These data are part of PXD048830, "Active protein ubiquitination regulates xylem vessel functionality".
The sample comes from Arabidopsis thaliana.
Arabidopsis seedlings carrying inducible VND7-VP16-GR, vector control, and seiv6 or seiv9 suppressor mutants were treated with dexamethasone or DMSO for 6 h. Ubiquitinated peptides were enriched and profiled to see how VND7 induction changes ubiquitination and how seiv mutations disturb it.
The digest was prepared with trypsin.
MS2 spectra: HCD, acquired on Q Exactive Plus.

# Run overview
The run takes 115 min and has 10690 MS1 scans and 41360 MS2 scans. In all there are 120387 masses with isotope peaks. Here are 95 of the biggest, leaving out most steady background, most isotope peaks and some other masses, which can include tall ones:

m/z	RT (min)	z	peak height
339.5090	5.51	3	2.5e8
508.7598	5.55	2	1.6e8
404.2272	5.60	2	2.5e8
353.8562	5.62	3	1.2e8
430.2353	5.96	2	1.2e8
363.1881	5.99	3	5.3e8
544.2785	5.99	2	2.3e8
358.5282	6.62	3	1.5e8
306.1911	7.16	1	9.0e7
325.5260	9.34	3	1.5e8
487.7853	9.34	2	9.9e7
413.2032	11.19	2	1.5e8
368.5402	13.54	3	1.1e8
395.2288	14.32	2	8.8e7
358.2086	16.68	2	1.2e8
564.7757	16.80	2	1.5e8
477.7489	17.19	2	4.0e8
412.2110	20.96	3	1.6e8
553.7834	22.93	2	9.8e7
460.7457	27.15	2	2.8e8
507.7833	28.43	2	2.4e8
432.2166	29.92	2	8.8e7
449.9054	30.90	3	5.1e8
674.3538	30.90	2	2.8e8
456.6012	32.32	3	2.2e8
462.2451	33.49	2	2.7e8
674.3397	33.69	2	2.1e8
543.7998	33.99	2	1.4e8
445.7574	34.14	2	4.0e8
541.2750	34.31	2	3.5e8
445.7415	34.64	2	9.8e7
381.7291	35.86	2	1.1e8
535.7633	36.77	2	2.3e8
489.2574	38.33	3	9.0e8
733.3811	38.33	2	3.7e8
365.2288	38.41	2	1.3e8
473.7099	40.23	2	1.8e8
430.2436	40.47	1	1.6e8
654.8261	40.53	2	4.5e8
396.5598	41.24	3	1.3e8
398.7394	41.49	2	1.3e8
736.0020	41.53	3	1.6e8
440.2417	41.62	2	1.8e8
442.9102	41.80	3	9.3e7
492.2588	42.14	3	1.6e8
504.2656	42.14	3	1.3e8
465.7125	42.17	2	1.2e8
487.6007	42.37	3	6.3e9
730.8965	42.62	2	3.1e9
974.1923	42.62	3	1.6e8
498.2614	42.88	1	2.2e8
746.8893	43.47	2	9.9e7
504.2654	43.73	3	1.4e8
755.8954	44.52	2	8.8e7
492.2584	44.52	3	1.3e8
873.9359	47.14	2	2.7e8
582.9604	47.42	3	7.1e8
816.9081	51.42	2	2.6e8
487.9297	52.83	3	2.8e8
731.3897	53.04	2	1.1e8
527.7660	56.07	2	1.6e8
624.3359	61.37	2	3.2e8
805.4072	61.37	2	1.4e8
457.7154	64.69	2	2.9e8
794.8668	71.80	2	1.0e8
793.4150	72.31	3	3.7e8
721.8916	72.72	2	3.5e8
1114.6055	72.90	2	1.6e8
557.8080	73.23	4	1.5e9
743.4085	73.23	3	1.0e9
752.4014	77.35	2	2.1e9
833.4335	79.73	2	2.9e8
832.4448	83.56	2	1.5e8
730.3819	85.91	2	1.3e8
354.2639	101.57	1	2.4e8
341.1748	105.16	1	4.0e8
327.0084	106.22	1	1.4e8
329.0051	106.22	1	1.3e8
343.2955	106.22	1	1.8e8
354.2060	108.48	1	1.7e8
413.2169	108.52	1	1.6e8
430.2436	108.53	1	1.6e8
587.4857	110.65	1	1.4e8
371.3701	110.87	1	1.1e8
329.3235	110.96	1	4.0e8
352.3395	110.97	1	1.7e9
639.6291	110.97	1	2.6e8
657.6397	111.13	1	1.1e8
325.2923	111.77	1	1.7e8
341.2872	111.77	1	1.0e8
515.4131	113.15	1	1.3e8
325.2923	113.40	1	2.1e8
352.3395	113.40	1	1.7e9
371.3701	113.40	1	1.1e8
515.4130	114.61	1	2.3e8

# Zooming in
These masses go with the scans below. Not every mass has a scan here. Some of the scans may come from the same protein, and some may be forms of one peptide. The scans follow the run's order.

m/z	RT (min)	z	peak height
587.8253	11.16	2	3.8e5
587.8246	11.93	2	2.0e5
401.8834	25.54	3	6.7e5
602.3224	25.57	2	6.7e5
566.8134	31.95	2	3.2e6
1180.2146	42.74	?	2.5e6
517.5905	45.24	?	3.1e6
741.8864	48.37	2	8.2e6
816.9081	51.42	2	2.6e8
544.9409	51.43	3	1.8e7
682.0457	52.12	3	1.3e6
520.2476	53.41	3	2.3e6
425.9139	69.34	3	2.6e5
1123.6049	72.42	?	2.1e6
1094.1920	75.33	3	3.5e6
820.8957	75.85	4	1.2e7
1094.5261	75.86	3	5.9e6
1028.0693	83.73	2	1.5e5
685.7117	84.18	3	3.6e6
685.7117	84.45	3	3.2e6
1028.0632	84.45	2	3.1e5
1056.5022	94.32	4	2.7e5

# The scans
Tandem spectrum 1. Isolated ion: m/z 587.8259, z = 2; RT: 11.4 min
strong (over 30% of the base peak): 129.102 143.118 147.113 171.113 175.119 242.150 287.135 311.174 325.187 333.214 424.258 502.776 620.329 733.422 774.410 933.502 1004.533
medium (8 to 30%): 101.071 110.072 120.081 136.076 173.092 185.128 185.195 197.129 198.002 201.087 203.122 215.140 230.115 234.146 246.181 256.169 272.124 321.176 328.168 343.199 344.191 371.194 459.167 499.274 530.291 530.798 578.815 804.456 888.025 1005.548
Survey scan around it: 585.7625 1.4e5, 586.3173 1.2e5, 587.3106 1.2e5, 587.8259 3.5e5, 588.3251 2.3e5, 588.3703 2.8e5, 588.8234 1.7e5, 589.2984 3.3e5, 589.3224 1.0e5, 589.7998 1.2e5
Likeliest peptide: AVAEALGK(+114.04)SSK, probability 0.99
Fragment annotation: y1-H2O at 129.102 | a2 at 143.118 | y1 at 147.113 | b2 at 171.113 | int. AE-CO at 173.092 | int. AL at 185.128 | int. AE at 201.087 | y2 at 234.146 | b3 at 242.150 | int. AEA at 272.124 | y3 at 321.176 | a4 at 343.199 | b4 at 371.194 | y9++ at 502.776 | precursor-H2O++ at 578.815 | y6 at 733.422 | y7 at 804.456 | y8 at 933.502 | y9 at 1004.533

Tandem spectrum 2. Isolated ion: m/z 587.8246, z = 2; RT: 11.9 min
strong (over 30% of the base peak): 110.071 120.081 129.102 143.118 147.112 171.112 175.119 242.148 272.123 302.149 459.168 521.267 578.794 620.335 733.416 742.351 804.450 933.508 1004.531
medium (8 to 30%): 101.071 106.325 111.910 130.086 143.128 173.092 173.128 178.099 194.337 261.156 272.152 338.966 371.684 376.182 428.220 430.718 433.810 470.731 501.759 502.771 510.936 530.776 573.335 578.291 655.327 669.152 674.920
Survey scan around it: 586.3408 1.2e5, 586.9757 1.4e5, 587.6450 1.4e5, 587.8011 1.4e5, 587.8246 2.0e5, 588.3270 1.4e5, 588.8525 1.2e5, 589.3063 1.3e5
Same precursor as scan 1. Recurring here: scan 1's b2, b3, y1, y6, y7, y8, y9 and y9++.
Likeliest peptide: AVAEALGK(+114.04)SSK, probability 0.99
Fragment annotation: y1-H2O at 129.102 | y1-NH3 at 130.086 | a2 at 143.118 | y1 at 147.112 | b2 at 171.112 | b3 at 242.148 | int. AEA at 272.123 | y9++ at 502.771 | y5 at 620.335 | y6 at 733.416 | y7 at 804.450 | y8 at 933.508 | y9 at 1004.531

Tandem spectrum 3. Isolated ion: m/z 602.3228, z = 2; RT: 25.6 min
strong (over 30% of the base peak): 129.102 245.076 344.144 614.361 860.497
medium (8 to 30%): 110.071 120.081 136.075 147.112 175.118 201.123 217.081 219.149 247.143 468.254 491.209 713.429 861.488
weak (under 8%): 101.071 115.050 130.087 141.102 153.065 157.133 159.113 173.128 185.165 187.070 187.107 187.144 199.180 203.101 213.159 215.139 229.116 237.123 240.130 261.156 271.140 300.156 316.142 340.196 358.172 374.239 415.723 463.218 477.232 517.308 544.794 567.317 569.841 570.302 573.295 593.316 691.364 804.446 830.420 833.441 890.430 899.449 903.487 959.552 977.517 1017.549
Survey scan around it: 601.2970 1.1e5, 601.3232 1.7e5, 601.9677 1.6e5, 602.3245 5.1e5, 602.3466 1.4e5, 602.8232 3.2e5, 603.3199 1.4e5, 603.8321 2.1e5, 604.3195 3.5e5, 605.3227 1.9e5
Likeliest peptide: DEVFVPK(+114.04)QK, probability 0.98
Fragment annotation: imm. Q at 101.071 | imm. F at 120.081 | y1-H2O at 129.102 | y1-NH3 at 130.087 | y1 at 147.112 | int. EV-CO at 201.123 | a2 at 217.081 | int. VF-CO at 219.149 | int. EV at 229.116 | b2 at 245.076 | int. VF at 247.143 | int. PK(+114.04) at 340.196 | b3 at 344.144 | a4 at 463.218 | int. PK(+114.04)Q at 468.254 | b4 at 491.209 | y3 at 517.308 | precursor-H2O++ at 593.316 | y4 at 614.361 | y5 at 713.429 | y6 at 860.497

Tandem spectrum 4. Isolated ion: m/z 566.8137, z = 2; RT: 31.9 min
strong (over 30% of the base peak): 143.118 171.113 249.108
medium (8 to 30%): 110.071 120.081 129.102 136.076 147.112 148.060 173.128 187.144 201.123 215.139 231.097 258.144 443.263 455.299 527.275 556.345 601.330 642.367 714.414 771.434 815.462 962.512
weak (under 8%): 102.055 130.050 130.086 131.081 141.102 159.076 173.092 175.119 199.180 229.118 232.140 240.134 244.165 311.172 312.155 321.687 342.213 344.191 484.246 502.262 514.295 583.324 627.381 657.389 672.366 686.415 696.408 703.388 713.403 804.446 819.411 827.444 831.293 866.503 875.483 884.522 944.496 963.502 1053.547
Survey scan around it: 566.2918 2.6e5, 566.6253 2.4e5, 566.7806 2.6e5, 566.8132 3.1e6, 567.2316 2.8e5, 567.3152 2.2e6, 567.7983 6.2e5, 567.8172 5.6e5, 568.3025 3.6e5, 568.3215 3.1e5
Likeliest peptide: AVSATK(+114.04)VITE, probability 0.99
Fragment annotation: imm. E at 102.055 | y1-H2O at 130.050 | int. SA-CO at 131.081 | a2 at 143.118 | y1 at 148.060 | int. SA at 159.076 | b2 at 171.113 | int. AT at 173.092 | int. IT-CO at 187.144 | int. IT at 215.139 | y2-H2O at 231.097 | b3-H2O at 240.134 | y2 at 249.108 | b3 at 258.144 | b4-H2O at 311.172 | int. K(+114.04)V at 342.213 | int. TK(+114.04) at 344.191 | int. TK(+114.04)V at 443.263 | int. K(+114.04)VI at 455.299 | int. SATK(+114.04) at 502.262 | int. ATK(+114.04)V at 514.295 | int. TK(+114.04)VI at 556.345 | b6 at 672.366 | b7 at 771.434 | y6 at 804.446 | b8-H2O at 866.503 | y7 at 875.483 | b8 at 884.522 | y8-H2O at 944.496 | y8 at 962.512

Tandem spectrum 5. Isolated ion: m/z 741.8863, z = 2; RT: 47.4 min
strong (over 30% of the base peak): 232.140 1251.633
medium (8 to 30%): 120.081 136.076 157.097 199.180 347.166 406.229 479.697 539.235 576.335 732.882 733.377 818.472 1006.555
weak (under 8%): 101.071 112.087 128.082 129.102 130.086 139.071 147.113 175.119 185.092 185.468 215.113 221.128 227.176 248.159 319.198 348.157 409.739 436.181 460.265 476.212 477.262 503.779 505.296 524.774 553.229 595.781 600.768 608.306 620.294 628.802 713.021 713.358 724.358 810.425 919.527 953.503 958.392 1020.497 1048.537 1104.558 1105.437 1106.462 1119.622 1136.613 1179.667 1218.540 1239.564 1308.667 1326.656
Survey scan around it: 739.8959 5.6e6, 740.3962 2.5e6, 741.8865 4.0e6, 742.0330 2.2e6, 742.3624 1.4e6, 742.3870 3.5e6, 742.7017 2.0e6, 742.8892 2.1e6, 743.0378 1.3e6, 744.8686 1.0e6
Likeliest peptide: TDFLSTK(+114.04)AVSATK, probability 0.90
Fragment annotation: imm. F at 120.081 | y1-H2O at 129.102 | y1-NH3 at 130.086 | y1 at 147.113 | y2 at 248.159 | y3 at 319.198 | y4 at 406.229 | y7++ at 409.739 | y8++ at 460.265 | y9++ at 503.779 | y5 at 505.296 | y6 at 576.335 | precursor-H2O++ at 732.882 | precursor-NH3++ at 733.377 | y7 at 818.472 | y8 at 919.527 | y9 at 1006.555 | y10 at 1119.622

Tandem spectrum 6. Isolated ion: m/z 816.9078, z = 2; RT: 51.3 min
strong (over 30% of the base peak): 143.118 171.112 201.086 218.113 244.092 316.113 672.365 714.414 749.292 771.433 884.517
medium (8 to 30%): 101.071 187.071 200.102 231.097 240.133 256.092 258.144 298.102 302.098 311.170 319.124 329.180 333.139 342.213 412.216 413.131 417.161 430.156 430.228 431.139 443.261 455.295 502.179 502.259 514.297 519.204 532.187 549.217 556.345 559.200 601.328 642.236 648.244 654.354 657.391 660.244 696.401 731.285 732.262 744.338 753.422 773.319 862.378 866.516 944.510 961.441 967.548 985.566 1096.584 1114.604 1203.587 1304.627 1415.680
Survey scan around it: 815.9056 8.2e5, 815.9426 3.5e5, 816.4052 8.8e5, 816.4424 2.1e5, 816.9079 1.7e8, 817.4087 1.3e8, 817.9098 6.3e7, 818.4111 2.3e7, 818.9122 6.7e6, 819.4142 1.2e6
Relative to scan 4, this peptide measures about 500.19 Da heavier. Shared peaks include that scan's b2, b3, b6, b7 and b8. Shifted by that mass: that scan's y1 to 648.244 (y6 here), y2 to 749.292 (y7 here), y6 to 1304.627 (y11 here).
Likeliest peptide: AVSATK(+114.04)VITEGEDQA, probability 0.99
Fragment annotation: imm. Q at 101.071 | a2 at 143.118 | b2 at 171.112 | int. EG at 187.071 | y2-H2O at 200.102 | y2-NH3 at 201.086 | y2 at 218.113 | int. TE at 231.097 | b3-H2O at 240.133 | int. DQ at 244.092 | b3 at 258.144 | int. GED at 302.098 | b4-H2O at 311.170 | y3-NH3 at 316.113 | b4 at 329.180 | y3 at 333.139 | int. K(+114.04)V at 342.213 | b5-H2O at 412.216 | int. TEGE at 417.161 | int. GEDQ at 430.156 | b5 at 430.228 | int. EGED at 431.139 | int. TK(+114.04)V at 443.261 | int. K(+114.04)VI at 455.295 | y5-NH3 at 502.179 | int. SATK(+114.04) at 502.259 | int. ATK(+114.04)V at 514.297 | y5 at 519.204 | int. TK(+114.04)VI at 556.345 | y6 at 648.244 | b6-H2O at 654.354 | b6 at 672.365 | y7-H2O at 731.285 | y7-NH3 at 732.262 | y7 at 749.292 | b7-H2O at 753.422 | b7 at 771.433 | y8 at 862.378 | b8 at 884.517 | y9 at 961.441 | b9-H2O at 967.548 | b9 at 985.566 | b10 at 1114.604 | y10 at 1203.587 | y11 at 1304.627

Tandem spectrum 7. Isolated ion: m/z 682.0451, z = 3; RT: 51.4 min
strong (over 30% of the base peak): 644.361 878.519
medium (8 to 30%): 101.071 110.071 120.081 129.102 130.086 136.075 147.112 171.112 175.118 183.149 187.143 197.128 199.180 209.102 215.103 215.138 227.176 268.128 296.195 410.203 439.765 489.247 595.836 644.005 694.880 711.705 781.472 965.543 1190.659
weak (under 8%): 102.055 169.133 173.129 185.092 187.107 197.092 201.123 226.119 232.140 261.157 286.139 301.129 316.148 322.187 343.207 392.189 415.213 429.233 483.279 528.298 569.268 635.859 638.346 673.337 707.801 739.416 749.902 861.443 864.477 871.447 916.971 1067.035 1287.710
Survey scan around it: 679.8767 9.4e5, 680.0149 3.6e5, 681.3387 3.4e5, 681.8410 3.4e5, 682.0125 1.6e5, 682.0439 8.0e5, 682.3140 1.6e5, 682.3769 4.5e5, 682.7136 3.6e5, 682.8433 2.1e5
Likeliest peptide: LTVDVQTPPQSPPVK(+114.04)PAR, probability 0.99
Fragment annotation: imm. Q at 101.071 | int. TV-CO at 173.129 | y1 at 175.118 | int. SP at 185.092 | int. VD-CO at 187.107 | a2 at 187.143 | b2-H2O at 197.128 | int. TV at 201.123 | int. VD at 215.103 | b2 at 215.138 | int. PQ at 226.119 | b3-H2O at 296.195 | int. TVD at 316.148 | y3 at 343.207 | int. PPQS at 410.203 | b4 at 429.233 | y7++ at 439.765 | y8++ at 483.279 | b5 at 528.298 | y10++ at 595.836 | b6-H2O at 638.346 | y11++ at 644.361 | y12++ at 694.880 | y13-H2O++ at 749.902 | y6 at 781.472 | y7 at 878.519 | y8 at 965.543 | y10 at 1190.659 | y11 at 1287.710

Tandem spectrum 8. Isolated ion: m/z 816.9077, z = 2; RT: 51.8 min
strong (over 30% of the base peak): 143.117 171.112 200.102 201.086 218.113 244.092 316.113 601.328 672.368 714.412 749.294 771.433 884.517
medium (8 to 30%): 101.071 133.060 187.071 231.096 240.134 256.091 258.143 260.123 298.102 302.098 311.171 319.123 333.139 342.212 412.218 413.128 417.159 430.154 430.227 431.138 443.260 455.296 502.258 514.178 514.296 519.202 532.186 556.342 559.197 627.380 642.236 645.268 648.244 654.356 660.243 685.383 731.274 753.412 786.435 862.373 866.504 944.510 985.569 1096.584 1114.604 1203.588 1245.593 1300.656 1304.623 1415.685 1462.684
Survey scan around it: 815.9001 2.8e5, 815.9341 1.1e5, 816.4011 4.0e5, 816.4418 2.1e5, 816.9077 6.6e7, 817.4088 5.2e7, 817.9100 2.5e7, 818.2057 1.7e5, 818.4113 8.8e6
Same precursor as scan 6. Shared peaks include scan 6's y2, y3, y5, y6, y7, y8, y10 and y11.
Likeliest peptide: AVSATK(+114.04)VITEGEDQA, probability 0.99
Fragment annotation: imm. Q at 101.071 | a2 at 143.117 | b2 at 171.112 | int. EG at 187.071 | y2-H2O at 200.102 | y2-NH3 at 201.086 | y2 at 218.113 | int. TE at 231.096 | b3-H2O at 240.134 | int. DQ at 244.092 | b3 at 258.143 | int. SAT at 260.123 | int. GED at 302.098 | b4-H2O at 311.171 | y3-NH3 at 316.113 | y3 at 333.139 | int. K(+114.04)V at 342.212 | b5-H2O at 412.218 | int. TEGE at 417.159 | int. GEDQ at 430.154 | b5 at 430.227 | int. EGED at 431.138 | int. TK(+114.04)V at 443.260 | int. K(+114.04)VI at 455.296 | int. SATK(+114.04) at 502.258 | int. ATK(+114.04)V at 514.296 | y5 at 519.202 | int. TK(+114.04)VI at 556.342 | y6 at 648.244 | b6-H2O at 654.356 | b6 at 672.368 | y7-H2O at 731.274 | y7 at 749.294 | b7 at 771.433 | y8 at 862.373 | b8-H2O at 866.504 | b8 at 884.517 | b9 at 985.569 | b10-H2O at 1096.584 | b10 at 1114.604 | y10 at 1203.588 | b12 at 1300.656 | y11 at 1304.623 | b13 at 1415.685 | y13 at 1462.684

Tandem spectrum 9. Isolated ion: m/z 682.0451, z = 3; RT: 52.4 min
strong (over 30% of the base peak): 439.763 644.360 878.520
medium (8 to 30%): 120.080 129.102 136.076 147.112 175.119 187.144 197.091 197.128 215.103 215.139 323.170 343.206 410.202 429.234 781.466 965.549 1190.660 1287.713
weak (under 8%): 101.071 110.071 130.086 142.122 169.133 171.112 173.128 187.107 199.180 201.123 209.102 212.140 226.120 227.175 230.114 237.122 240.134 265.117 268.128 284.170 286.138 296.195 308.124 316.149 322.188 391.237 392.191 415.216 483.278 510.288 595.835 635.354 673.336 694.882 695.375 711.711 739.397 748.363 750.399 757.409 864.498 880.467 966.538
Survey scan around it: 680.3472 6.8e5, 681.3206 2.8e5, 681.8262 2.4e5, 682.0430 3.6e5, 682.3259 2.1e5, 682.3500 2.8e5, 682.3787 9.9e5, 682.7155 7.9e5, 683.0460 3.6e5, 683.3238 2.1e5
Same precursor as scan 7. The peaks in common include that scan's y7++, y8, y8++, y10, y10++, y11, y11++ and y12++.
Likeliest peptide: LTVDVQTPPQSPPVK(+114.04)PAR, probability 0.99
Fragment annotation: imm. Q at 101.071 | int. TV-CO at 173.128 | y1 at 175.119 | int. VD-CO at 187.107 | a2 at 187.144 | b2-H2O at 197.128 | int. TV at 201.123 | int. VD at 215.103 | b2 at 215.139 | int. PQ at 226.120 | int. QT at 230.114 | b3-H2O at 296.195 | int. TVD at 316.149 | int. PPQ at 323.170 | y3 at 343.206 | y6++ at 391.237 | int. PPQS at 410.202 | int. TVDV at 415.216 | b4 at 429.234 | y7++ at 439.763 | y8++ at 483.278 | b5-H2O at 510.288 | y10++ at 595.835 | y11-H2O++ at 635.354 | y11++ at 644.360 | y12++ at 694.882 | b7-H2O at 739.397 | y13-NH3++ at 750.399 | b7 at 757.409 | y6 at 781.466 | y7 at 878.520 | y8 at 965.549 | y10 at 1190.660 | y11 at 1287.713

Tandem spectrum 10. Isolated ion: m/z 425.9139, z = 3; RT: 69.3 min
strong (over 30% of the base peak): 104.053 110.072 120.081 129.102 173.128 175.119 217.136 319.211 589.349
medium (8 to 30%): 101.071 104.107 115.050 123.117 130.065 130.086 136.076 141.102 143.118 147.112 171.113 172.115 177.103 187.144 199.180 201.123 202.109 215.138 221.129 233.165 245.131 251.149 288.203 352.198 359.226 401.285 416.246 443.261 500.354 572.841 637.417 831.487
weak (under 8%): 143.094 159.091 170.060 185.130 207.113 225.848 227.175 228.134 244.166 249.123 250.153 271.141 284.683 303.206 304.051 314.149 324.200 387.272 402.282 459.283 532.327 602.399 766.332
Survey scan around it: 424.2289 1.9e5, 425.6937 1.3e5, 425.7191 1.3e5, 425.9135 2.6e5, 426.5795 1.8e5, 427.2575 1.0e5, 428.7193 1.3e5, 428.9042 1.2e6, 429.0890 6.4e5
Likeliest peptide: MISLK(+114.04)GMIIR, probability 0.99
Fragment annotation: imm. M at 104.053 | y1 at 175.119 | a2 at 217.136 | b2 at 245.131 | y2 at 288.203 | b3-H2O at 314.149 | y3 at 401.285 | y6++ at 416.246 | int. SLK(+114.04) at 443.261 | y4 at 532.327 | y9++ at 572.841 | y5 at 589.349 | y6 at 831.487

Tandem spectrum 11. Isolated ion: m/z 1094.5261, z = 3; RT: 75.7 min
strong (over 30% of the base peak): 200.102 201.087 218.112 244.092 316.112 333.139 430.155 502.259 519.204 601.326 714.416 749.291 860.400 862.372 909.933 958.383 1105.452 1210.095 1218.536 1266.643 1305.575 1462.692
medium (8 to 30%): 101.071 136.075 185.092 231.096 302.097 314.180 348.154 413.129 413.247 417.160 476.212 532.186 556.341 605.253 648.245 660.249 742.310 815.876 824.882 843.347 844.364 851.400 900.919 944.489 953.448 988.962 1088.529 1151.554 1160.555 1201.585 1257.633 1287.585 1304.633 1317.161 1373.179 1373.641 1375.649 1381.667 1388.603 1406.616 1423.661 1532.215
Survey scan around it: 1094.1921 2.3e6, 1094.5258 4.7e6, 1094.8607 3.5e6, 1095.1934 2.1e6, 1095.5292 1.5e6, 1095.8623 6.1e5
Likeliest peptide: SPYEEHTDFLSTK(+114.04)AVSATK(+114.04)VITEGEDQA, probability 0.35
Fragment annotation: imm. Q at 101.071 | imm. Y at 136.075 | b2 at 185.092 | y2-H2O at 200.102 | y2-NH3 at 201.087 | y2 at 218.112 | int. GED at 302.097 | y3-NH3 at 316.112 | y3 at 333.139 | b3 at 348.154 | int. K(+114.04)AV at 413.247 | int. TEGE at 417.160 | int. GEDQ at 430.155 | int. STK(+114.04)A at 502.259 | y5 at 519.204 | int. TK(+114.04)VI at 556.341 | y6 at 648.245 | y7 at 749.291 | y8-H2O at 844.364 | y8 at 862.372 | b20-H2O++ at 1201.585 | y11 at 1304.633 | b23-H2O++ at 1373.179 | y12 at 1375.649 | y13 at 1462.692

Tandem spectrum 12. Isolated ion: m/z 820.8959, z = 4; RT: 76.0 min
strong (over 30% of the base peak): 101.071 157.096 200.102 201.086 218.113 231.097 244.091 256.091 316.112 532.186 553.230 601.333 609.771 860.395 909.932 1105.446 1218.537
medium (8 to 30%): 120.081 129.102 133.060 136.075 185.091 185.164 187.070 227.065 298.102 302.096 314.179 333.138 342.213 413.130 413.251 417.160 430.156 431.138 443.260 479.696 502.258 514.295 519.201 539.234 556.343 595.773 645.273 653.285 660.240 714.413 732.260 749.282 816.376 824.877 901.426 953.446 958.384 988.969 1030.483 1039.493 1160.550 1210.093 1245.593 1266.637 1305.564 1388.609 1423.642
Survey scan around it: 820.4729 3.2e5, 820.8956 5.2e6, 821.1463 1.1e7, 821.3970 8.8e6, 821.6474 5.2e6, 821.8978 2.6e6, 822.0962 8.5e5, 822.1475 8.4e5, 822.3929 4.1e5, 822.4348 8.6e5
Likeliest peptide: SPYQEHTDFLSTK(+114.04)AVSATK(+114.04)VITEGEDQA, probability 0.45
Fragment annotation: imm. Q at 101.071 | imm. F at 120.081 | imm. Y at 136.075 | a2 at 157.096 | b2 at 185.091 | int. EG at 187.070 | y2-H2O at 200.102 | y2-NH3 at 201.086 | y2 at 218.113 | int. TE at 231.097 | int. DQ at 244.091 | int. GED at 302.096 | int. K(+114.04)A at 314.179 | y3-NH3 at 316.112 | y3 at 333.138 | int. K(+114.04)V at 342.213 | int. K(+114.04)AV at 413.251 | int. TEGE at 417.160 | int. GEDQ at 430.156 | int. EGED at 431.138 | int. TK(+114.04)V at 443.260 | b8++ at 479.696 | int. STK(+114.04)A at 502.258 | int. TK(+114.04)AV at 514.295 | y5 at 519.201 | b9++ at 553.230 | int. TK(+114.04)VI at 556.343 | b10++ at 609.771 | b11++ at 653.285 | y7-NH3 at 732.260 | y7 at 749.282 | b13++ at 824.877 | b14++ at 860.395 | b15-NH3++ at 901.426 | b15++ at 909.932 | b16++ at 953.446 | b8 at 958.384 | b17++ at 988.969 | b18-H2O++ at 1030.483 | b18++ at 1039.493 | b9 at 1105.446 | b19++ at 1160.550 | b20++ at 1210.093 | b10 at 1218.537 | b21++ at 1266.637 | b11 at 1305.564 | b12-H2O at 1388.609

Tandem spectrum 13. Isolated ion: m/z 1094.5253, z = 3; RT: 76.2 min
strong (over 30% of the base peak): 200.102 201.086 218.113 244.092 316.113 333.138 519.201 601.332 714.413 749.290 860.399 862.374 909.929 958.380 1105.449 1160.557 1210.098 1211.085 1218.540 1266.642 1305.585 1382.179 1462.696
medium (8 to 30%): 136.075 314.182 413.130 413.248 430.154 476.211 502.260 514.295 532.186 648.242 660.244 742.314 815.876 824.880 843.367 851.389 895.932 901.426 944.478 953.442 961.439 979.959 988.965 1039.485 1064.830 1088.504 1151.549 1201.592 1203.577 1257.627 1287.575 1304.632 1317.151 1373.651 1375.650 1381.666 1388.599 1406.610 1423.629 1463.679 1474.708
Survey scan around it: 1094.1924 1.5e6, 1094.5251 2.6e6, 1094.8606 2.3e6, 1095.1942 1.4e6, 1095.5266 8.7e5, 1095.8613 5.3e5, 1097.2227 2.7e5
Likeliest peptide: SPYEEHTDFLSTK(+114.04)AVSATK(+114.04)VITEGEDQA, probability 0.35
Fragment annotation: imm. Y at 136.075 | y2-H2O at 200.102 | y2-NH3 at 201.086 | y2 at 218.113 | y3-NH3 at 316.113 | y3 at 333.138 | int. K(+114.04)AV at 413.248 | int. GEDQ at 430.154 | int. STK(+114.04)A at 502.260 | int. TK(+114.04)AV at 514.295 | y5 at 519.201 | y6 at 648.242 | y7 at 749.290 | y8 at 862.374 | b15-H2O++ at 901.426 | y9 at 961.439 | precursor-H2O+++ at 1088.504 | y10 at 1203.577 | y21-NH3++ at 1211.085 | y11 at 1304.632 | b23-NH3++ at 1373.651 | y12 at 1375.650 | b23++ at 1382.179 | y13 at 1462.696

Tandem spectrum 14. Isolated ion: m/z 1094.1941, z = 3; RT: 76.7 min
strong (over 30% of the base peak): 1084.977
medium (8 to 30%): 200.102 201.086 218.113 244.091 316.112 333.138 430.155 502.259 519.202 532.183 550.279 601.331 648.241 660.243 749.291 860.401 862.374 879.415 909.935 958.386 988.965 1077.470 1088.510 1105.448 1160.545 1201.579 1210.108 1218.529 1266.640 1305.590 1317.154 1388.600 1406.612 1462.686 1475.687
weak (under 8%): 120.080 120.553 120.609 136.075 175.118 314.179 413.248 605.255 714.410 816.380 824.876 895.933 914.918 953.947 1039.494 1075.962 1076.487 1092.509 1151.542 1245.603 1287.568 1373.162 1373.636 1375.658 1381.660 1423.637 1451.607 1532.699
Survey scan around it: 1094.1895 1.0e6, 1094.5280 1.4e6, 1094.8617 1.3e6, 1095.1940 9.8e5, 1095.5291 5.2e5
Against scan 6, this peptide measures about 1647.76 Da heavier. Recurring here: that scan's y2, y3, y5, y6, y7 and y8.
Likeliest peptide: SPYQEHTDFLSTK(+114.04)AVSATK(+114.04)VITEGEDQA, probability 0.85
Fragment annotation: imm. F at 120.080 | imm. Y at 136.075 | y2-H2O at 200.102 | y2-NH3 at 201.086 | y2 at 218.113 | int. DQ at 244.091 | int. K(+114.04)A at 314.179 | y3-NH3 at 316.112 | y3 at 333.138 | int. K(+114.04)AV at 413.248 | int. GEDQ at 430.155 | int. STK(+114.04)A at 502.259 | y5 at 519.202 | b5 at 605.255 | y6 at 648.241 | y7 at 749.291 | b13-NH3++ at 816.380 | b13++ at 824.876 | b14++ at 860.401 | y8 at 862.374 | b15++ at 909.935 | b8 at 958.386 | b17++ at 988.965 | b18++ at 1039.494 | precursor-NH3+++ at 1088.510 | b9 at 1105.448 | b19-H2O++ at 1151.542 | b19++ at 1160.545 | b20-NH3++ at 1201.579 | b20++ at 1210.108 | b10 at 1218.529 | b21++ at 1266.640 | b11-H2O at 1287.568 | b11 at 1305.590 | b22++ at 1317.154 | b23-NH3++ at 1373.162 | y12 at 1375.658 | b23++ at 1381.660 | b12-H2O at 1388.600 | b12 at 1406.612 | y13 at 1462.686

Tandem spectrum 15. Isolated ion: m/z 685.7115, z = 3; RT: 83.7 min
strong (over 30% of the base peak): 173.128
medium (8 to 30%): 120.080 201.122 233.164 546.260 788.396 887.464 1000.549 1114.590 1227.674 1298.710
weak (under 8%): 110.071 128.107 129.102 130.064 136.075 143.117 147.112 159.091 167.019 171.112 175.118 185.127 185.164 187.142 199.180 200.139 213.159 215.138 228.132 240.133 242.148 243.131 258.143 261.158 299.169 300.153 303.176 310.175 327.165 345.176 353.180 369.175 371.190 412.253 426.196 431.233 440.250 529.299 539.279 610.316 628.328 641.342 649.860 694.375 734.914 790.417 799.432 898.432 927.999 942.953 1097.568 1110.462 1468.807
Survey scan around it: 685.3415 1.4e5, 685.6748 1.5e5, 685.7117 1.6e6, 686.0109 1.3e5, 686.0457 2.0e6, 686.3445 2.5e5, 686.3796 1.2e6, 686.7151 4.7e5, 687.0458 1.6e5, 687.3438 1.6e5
Likeliest peptide: SIGSIEGLALNLVK(+114.04)DQQR, probability 0.99
Fragment annotation: int. IG-CO at 143.117 | int. IG at 171.112 | a2 at 173.128 | y1 at 175.118 | int. LA at 185.127 | int. LV-CO at 185.164 | int. LN-CO at 200.139 | b2 at 201.122 | int. LV at 213.159 | int. IE-CO at 215.138 | int. LN at 228.132 | b3-H2O at 240.133 | int. GLA at 242.148 | int. IE at 243.131 | b3 at 258.143 | int. ALN at 299.169 | int. IEG at 300.153 | y2 at 303.176 | b4-H2O at 327.165 | b4 at 345.176 | int. EGLA at 371.190 | int. LALN at 412.253 | y3 at 431.233 | b5-H2O at 440.250 | y4 at 546.260 | y10-NH3++ at 641.342 | y10++ at 649.860 | y12++ at 734.914 | y5 at 788.396 | y13++ at 799.432 | y6 at 887.464 | y16++ at 927.999 | y7 at 1000.549 | y8-NH3 at 1097.568 | y8 at 1114.590 | y9 at 1227.674 | y10 at 1298.710 | y12 at 1468.807

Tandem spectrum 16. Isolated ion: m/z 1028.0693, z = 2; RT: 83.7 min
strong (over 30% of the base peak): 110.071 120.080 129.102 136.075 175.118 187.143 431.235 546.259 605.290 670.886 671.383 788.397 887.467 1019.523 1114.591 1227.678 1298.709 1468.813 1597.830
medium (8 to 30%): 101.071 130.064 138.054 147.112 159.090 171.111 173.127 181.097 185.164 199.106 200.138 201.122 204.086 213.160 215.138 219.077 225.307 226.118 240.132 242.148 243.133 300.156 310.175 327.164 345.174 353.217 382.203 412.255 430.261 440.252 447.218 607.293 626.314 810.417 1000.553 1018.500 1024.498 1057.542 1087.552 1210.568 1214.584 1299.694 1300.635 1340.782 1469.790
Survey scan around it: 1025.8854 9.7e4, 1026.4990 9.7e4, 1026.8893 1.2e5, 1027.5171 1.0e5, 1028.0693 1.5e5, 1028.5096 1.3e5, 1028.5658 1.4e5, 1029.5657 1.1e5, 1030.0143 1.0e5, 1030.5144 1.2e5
The same neutral mass as scan 15, at another charge and at about the same time. Shared peaks include scan 15's y4, y5, y6, y7, y8, y9, y10 and y12.
Likeliest peptide: SIGSIEGLALNLVK(+114.04)DQQR, probability 0.90
Fragment annotation: imm. Q at 101.071 | a2 at 173.127 | y1 at 175.118 | b2 at 201.122 | b3-H2O at 240.132 | int. GLA at 242.148 | int. IEG at 300.156 | b4-H2O at 327.164 | b4 at 345.174 | int. LALN at 412.255 | y3 at 431.235 | b5-H2O at 440.252 | y4 at 546.259 | b7-H2O at 626.314 | y5 at 788.397 | y6 at 887.467 | y7 at 1000.553 | y8 at 1114.591 | y9 at 1227.678 | y10 at 1298.709 | y12 at 1468.813

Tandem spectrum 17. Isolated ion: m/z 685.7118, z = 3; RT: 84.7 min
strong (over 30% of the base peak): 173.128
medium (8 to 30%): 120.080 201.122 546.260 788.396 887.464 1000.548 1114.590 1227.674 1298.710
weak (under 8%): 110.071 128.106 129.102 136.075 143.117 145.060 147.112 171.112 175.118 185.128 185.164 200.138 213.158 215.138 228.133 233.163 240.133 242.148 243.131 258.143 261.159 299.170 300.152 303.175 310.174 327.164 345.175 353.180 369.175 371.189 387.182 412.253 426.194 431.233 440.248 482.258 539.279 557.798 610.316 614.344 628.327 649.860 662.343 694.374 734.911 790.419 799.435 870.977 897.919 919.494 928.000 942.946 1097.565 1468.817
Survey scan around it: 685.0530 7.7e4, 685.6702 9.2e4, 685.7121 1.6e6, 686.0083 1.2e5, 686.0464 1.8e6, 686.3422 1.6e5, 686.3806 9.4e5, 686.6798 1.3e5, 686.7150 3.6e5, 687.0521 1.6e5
Same precursor as scan 15. Shared peaks include scan 15's y8, y9, y10, y10++, y12, y12++, y13++ and y16++.
Likeliest peptide: SIGSIEGLALNLVK(+114.04)DQQR, probability 0.99
Fragment annotation: int. IG-CO at 143.117 | int. GS at 145.060 | int. IG at 171.112 | a2 at 173.128 | y1 at 175.118 | int. LA at 185.128 | int. LV-CO at 185.164 | int. LN-CO at 200.138 | b2 at 201.122 | int. LV at 213.158 | int. IE-CO at 215.138 | int. LN at 228.133 | b3-H2O at 240.133 | int. GLA at 242.148 | int. IE at 243.131 | b3 at 258.143 | int. ALN at 299.170 | int. IEG at 300.152 | y2 at 303.175 | b4-H2O at 327.164 | b4 at 345.175 | int. EGLA at 371.189 | int. GSIE at 387.182 | int. LALN at 412.253 | y3 at 431.233 | b5-H2O at 440.248 | y4 at 546.260 | y8++ at 557.798 | y9++ at 614.344 | y10++ at 649.860 | y12++ at 734.911 | y5 at 788.396 | y13++ at 799.435 | y6 at 887.464 | y16-NH3++ at 919.494 | y16++ at 928.000 | y7 at 1000.548 | y8-NH3 at 1097.565 | y8 at 1114.590 | y9 at 1227.674 | y10 at 1298.710 | y12 at 1468.817

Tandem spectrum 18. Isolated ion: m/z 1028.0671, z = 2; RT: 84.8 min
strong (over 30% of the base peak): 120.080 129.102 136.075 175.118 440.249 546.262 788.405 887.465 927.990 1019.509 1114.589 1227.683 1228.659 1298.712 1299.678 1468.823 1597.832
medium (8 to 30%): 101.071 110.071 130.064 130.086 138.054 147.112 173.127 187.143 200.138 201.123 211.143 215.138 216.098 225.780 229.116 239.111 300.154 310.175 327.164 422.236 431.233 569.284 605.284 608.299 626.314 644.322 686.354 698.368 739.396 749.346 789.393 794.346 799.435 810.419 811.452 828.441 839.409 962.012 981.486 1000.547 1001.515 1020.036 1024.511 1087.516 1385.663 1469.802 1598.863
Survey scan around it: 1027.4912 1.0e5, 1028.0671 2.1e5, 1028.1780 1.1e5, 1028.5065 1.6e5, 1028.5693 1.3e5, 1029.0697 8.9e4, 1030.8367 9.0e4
Same precursor as scan 16. Shared peaks include scan 16's y4, y5, y6, y7, y8, y9, y10 and y12.
Likeliest peptide: SIGSIEGLALNLVK(+114.04)DQQR, probability 0.99
Fragment annotation: imm. Q at 101.071 | a2 at 173.127 | y1 at 175.118 | b2 at 201.123 | int. IEG at 300.154 | b4-H2O at 327.164 | y3 at 431.233 | b5-H2O at 440.249 | y4 at 546.262 | b6-H2O at 569.284 | b7-H2O at 626.314 | b7 at 644.322 | b8-H2O at 739.396 | y5 at 788.405 | y13++ at 799.435 | b9 at 828.441 | y6 at 887.465 | y16++ at 927.990 | y7 at 1000.547 | y8 at 1114.589 | y9 at 1227.683 | y10 at 1298.712 | y12 at 1468.823

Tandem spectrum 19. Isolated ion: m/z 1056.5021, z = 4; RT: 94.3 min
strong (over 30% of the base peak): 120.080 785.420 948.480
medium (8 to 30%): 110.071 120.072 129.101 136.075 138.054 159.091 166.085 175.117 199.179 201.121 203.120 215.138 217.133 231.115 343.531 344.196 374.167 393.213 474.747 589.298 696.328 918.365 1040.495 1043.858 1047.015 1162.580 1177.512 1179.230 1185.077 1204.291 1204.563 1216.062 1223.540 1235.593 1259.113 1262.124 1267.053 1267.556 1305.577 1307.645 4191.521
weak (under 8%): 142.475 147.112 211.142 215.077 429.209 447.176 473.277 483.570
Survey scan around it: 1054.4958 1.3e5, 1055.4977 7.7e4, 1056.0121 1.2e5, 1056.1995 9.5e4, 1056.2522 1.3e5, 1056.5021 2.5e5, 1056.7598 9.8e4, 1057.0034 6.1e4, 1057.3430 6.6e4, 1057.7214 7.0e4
Likeliest peptide: VMLIYDGLHYDALALSPFEGAEEDFDM(+15.99)TIYPVGK(+114.04)DR isolated at M+2, probability 0.90
Fragment annotation: imm. H at 110.071 | imm. F at 120.080 | imm. Y at 136.075 | y1 at 175.117 | int. LS at 201.121 | a2 at 203.120 | int. TI at 215.138 | b2 at 231.115 | b3 at 344.196 | int. PFE at 374.167 | y6++ at 393.213 | y7++ at 474.747 | y4 at 589.298 | b12++ at 696.328 | y6 at 785.420 | y7 at 948.480 | y20++ at 1223.540 | y21++ at 1267.053 | y21++ M+1 at 1267.556

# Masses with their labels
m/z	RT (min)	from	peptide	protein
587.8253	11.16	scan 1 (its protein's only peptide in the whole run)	AVAEALGK(+114.04)SSK	Uncharacterized protein AT4g18900 (O49405) (rests on one peptide)
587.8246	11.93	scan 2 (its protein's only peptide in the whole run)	AVAEALGK(+114.04)SSK	Uncharacterized protein AT4g18900 (O49405) (rests on one peptide)
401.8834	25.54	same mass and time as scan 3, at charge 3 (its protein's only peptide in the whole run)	DEVFVPK(+114.04)QK	FAD2 (rests on one peptide)
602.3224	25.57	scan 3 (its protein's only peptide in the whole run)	DEVFVPK(+114.04)QK	FAD2 (rests on one peptide)
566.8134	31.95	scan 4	AVSATK(+114.04)VITE	RPS2B (or a close relative)
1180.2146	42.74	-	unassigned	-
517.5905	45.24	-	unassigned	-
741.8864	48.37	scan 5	TDFLSTK(+114.04)AVSATK	RPS2B (or a close relative)
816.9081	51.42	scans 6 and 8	AVSATK(+114.04)VITEGEDQA	RPS2B (or a close relative)
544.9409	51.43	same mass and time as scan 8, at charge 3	AVSATK(+114.04)VITEGEDQA	RPS2B (or a close relative)
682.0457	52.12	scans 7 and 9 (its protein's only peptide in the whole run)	LTVDVQTPPQSPPVK(+114.04)PAR	At5g65660 (rests on one peptide)
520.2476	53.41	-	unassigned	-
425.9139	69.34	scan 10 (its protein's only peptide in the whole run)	MISLK(+114.04)GMIIR	MCM4 (rests on one peptide)
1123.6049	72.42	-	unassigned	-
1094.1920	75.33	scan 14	SPYQEHTDFLSTK(+114.04)AVSATK(+114.04)VITEGEDQA	RPS2B (or a close relative)
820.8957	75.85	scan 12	SPYQEHTDFLSTK(+114.04)AVSATK(+114.04)VITEGEDQA (only a guess)	RPS2B (or a close relative), if the peptide is right
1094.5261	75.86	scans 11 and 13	SPYEEHTDFLSTK(+114.04)AVSATK(+114.04)VITEGEDQA (only a guess)	RPS2B (or a close relative), if the peptide is right
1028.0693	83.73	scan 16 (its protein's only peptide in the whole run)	SIGSIEGLALNLVK(+114.04)DQQR	OTU2 (rests on one peptide)
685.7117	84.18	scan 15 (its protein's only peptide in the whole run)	SIGSIEGLALNLVK(+114.04)DQQR	OTU2 (rests on one peptide)
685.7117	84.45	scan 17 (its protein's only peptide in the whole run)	SIGSIEGLALNLVK(+114.04)DQQR	OTU2 (rests on one peptide)
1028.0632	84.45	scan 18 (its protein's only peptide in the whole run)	SIGSIEGLALNLVK(+114.04)DQQR	OTU2 (rests on one peptide)
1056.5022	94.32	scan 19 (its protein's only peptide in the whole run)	VMLIYDGLHYDALALSPFEGAEEDFDM(+15.99)TIYPVGK(+114.04)DR isolated at M+2	OTU2 (rests on one peptide)

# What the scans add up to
- Scans 4, 5, 6, 8 and 14: 4 peptides of Small ribosomal subunit protein uS5y/uS5u/uS5v (RPS2B, Q93VB8). These scans cover residues 257-284 of its 284 residues. Each could also come from a close relative. Scans 11, 12 and 13 may belong here too.
- Scans 15, 16, 17, 18 and 19: 2 peptides of OVARIAN TUMOR DOMAIN-containing deubiquitinating enzyme 2 (OTU2, Q9LPT6). These scans cover residues 112-165 of its 208 residues.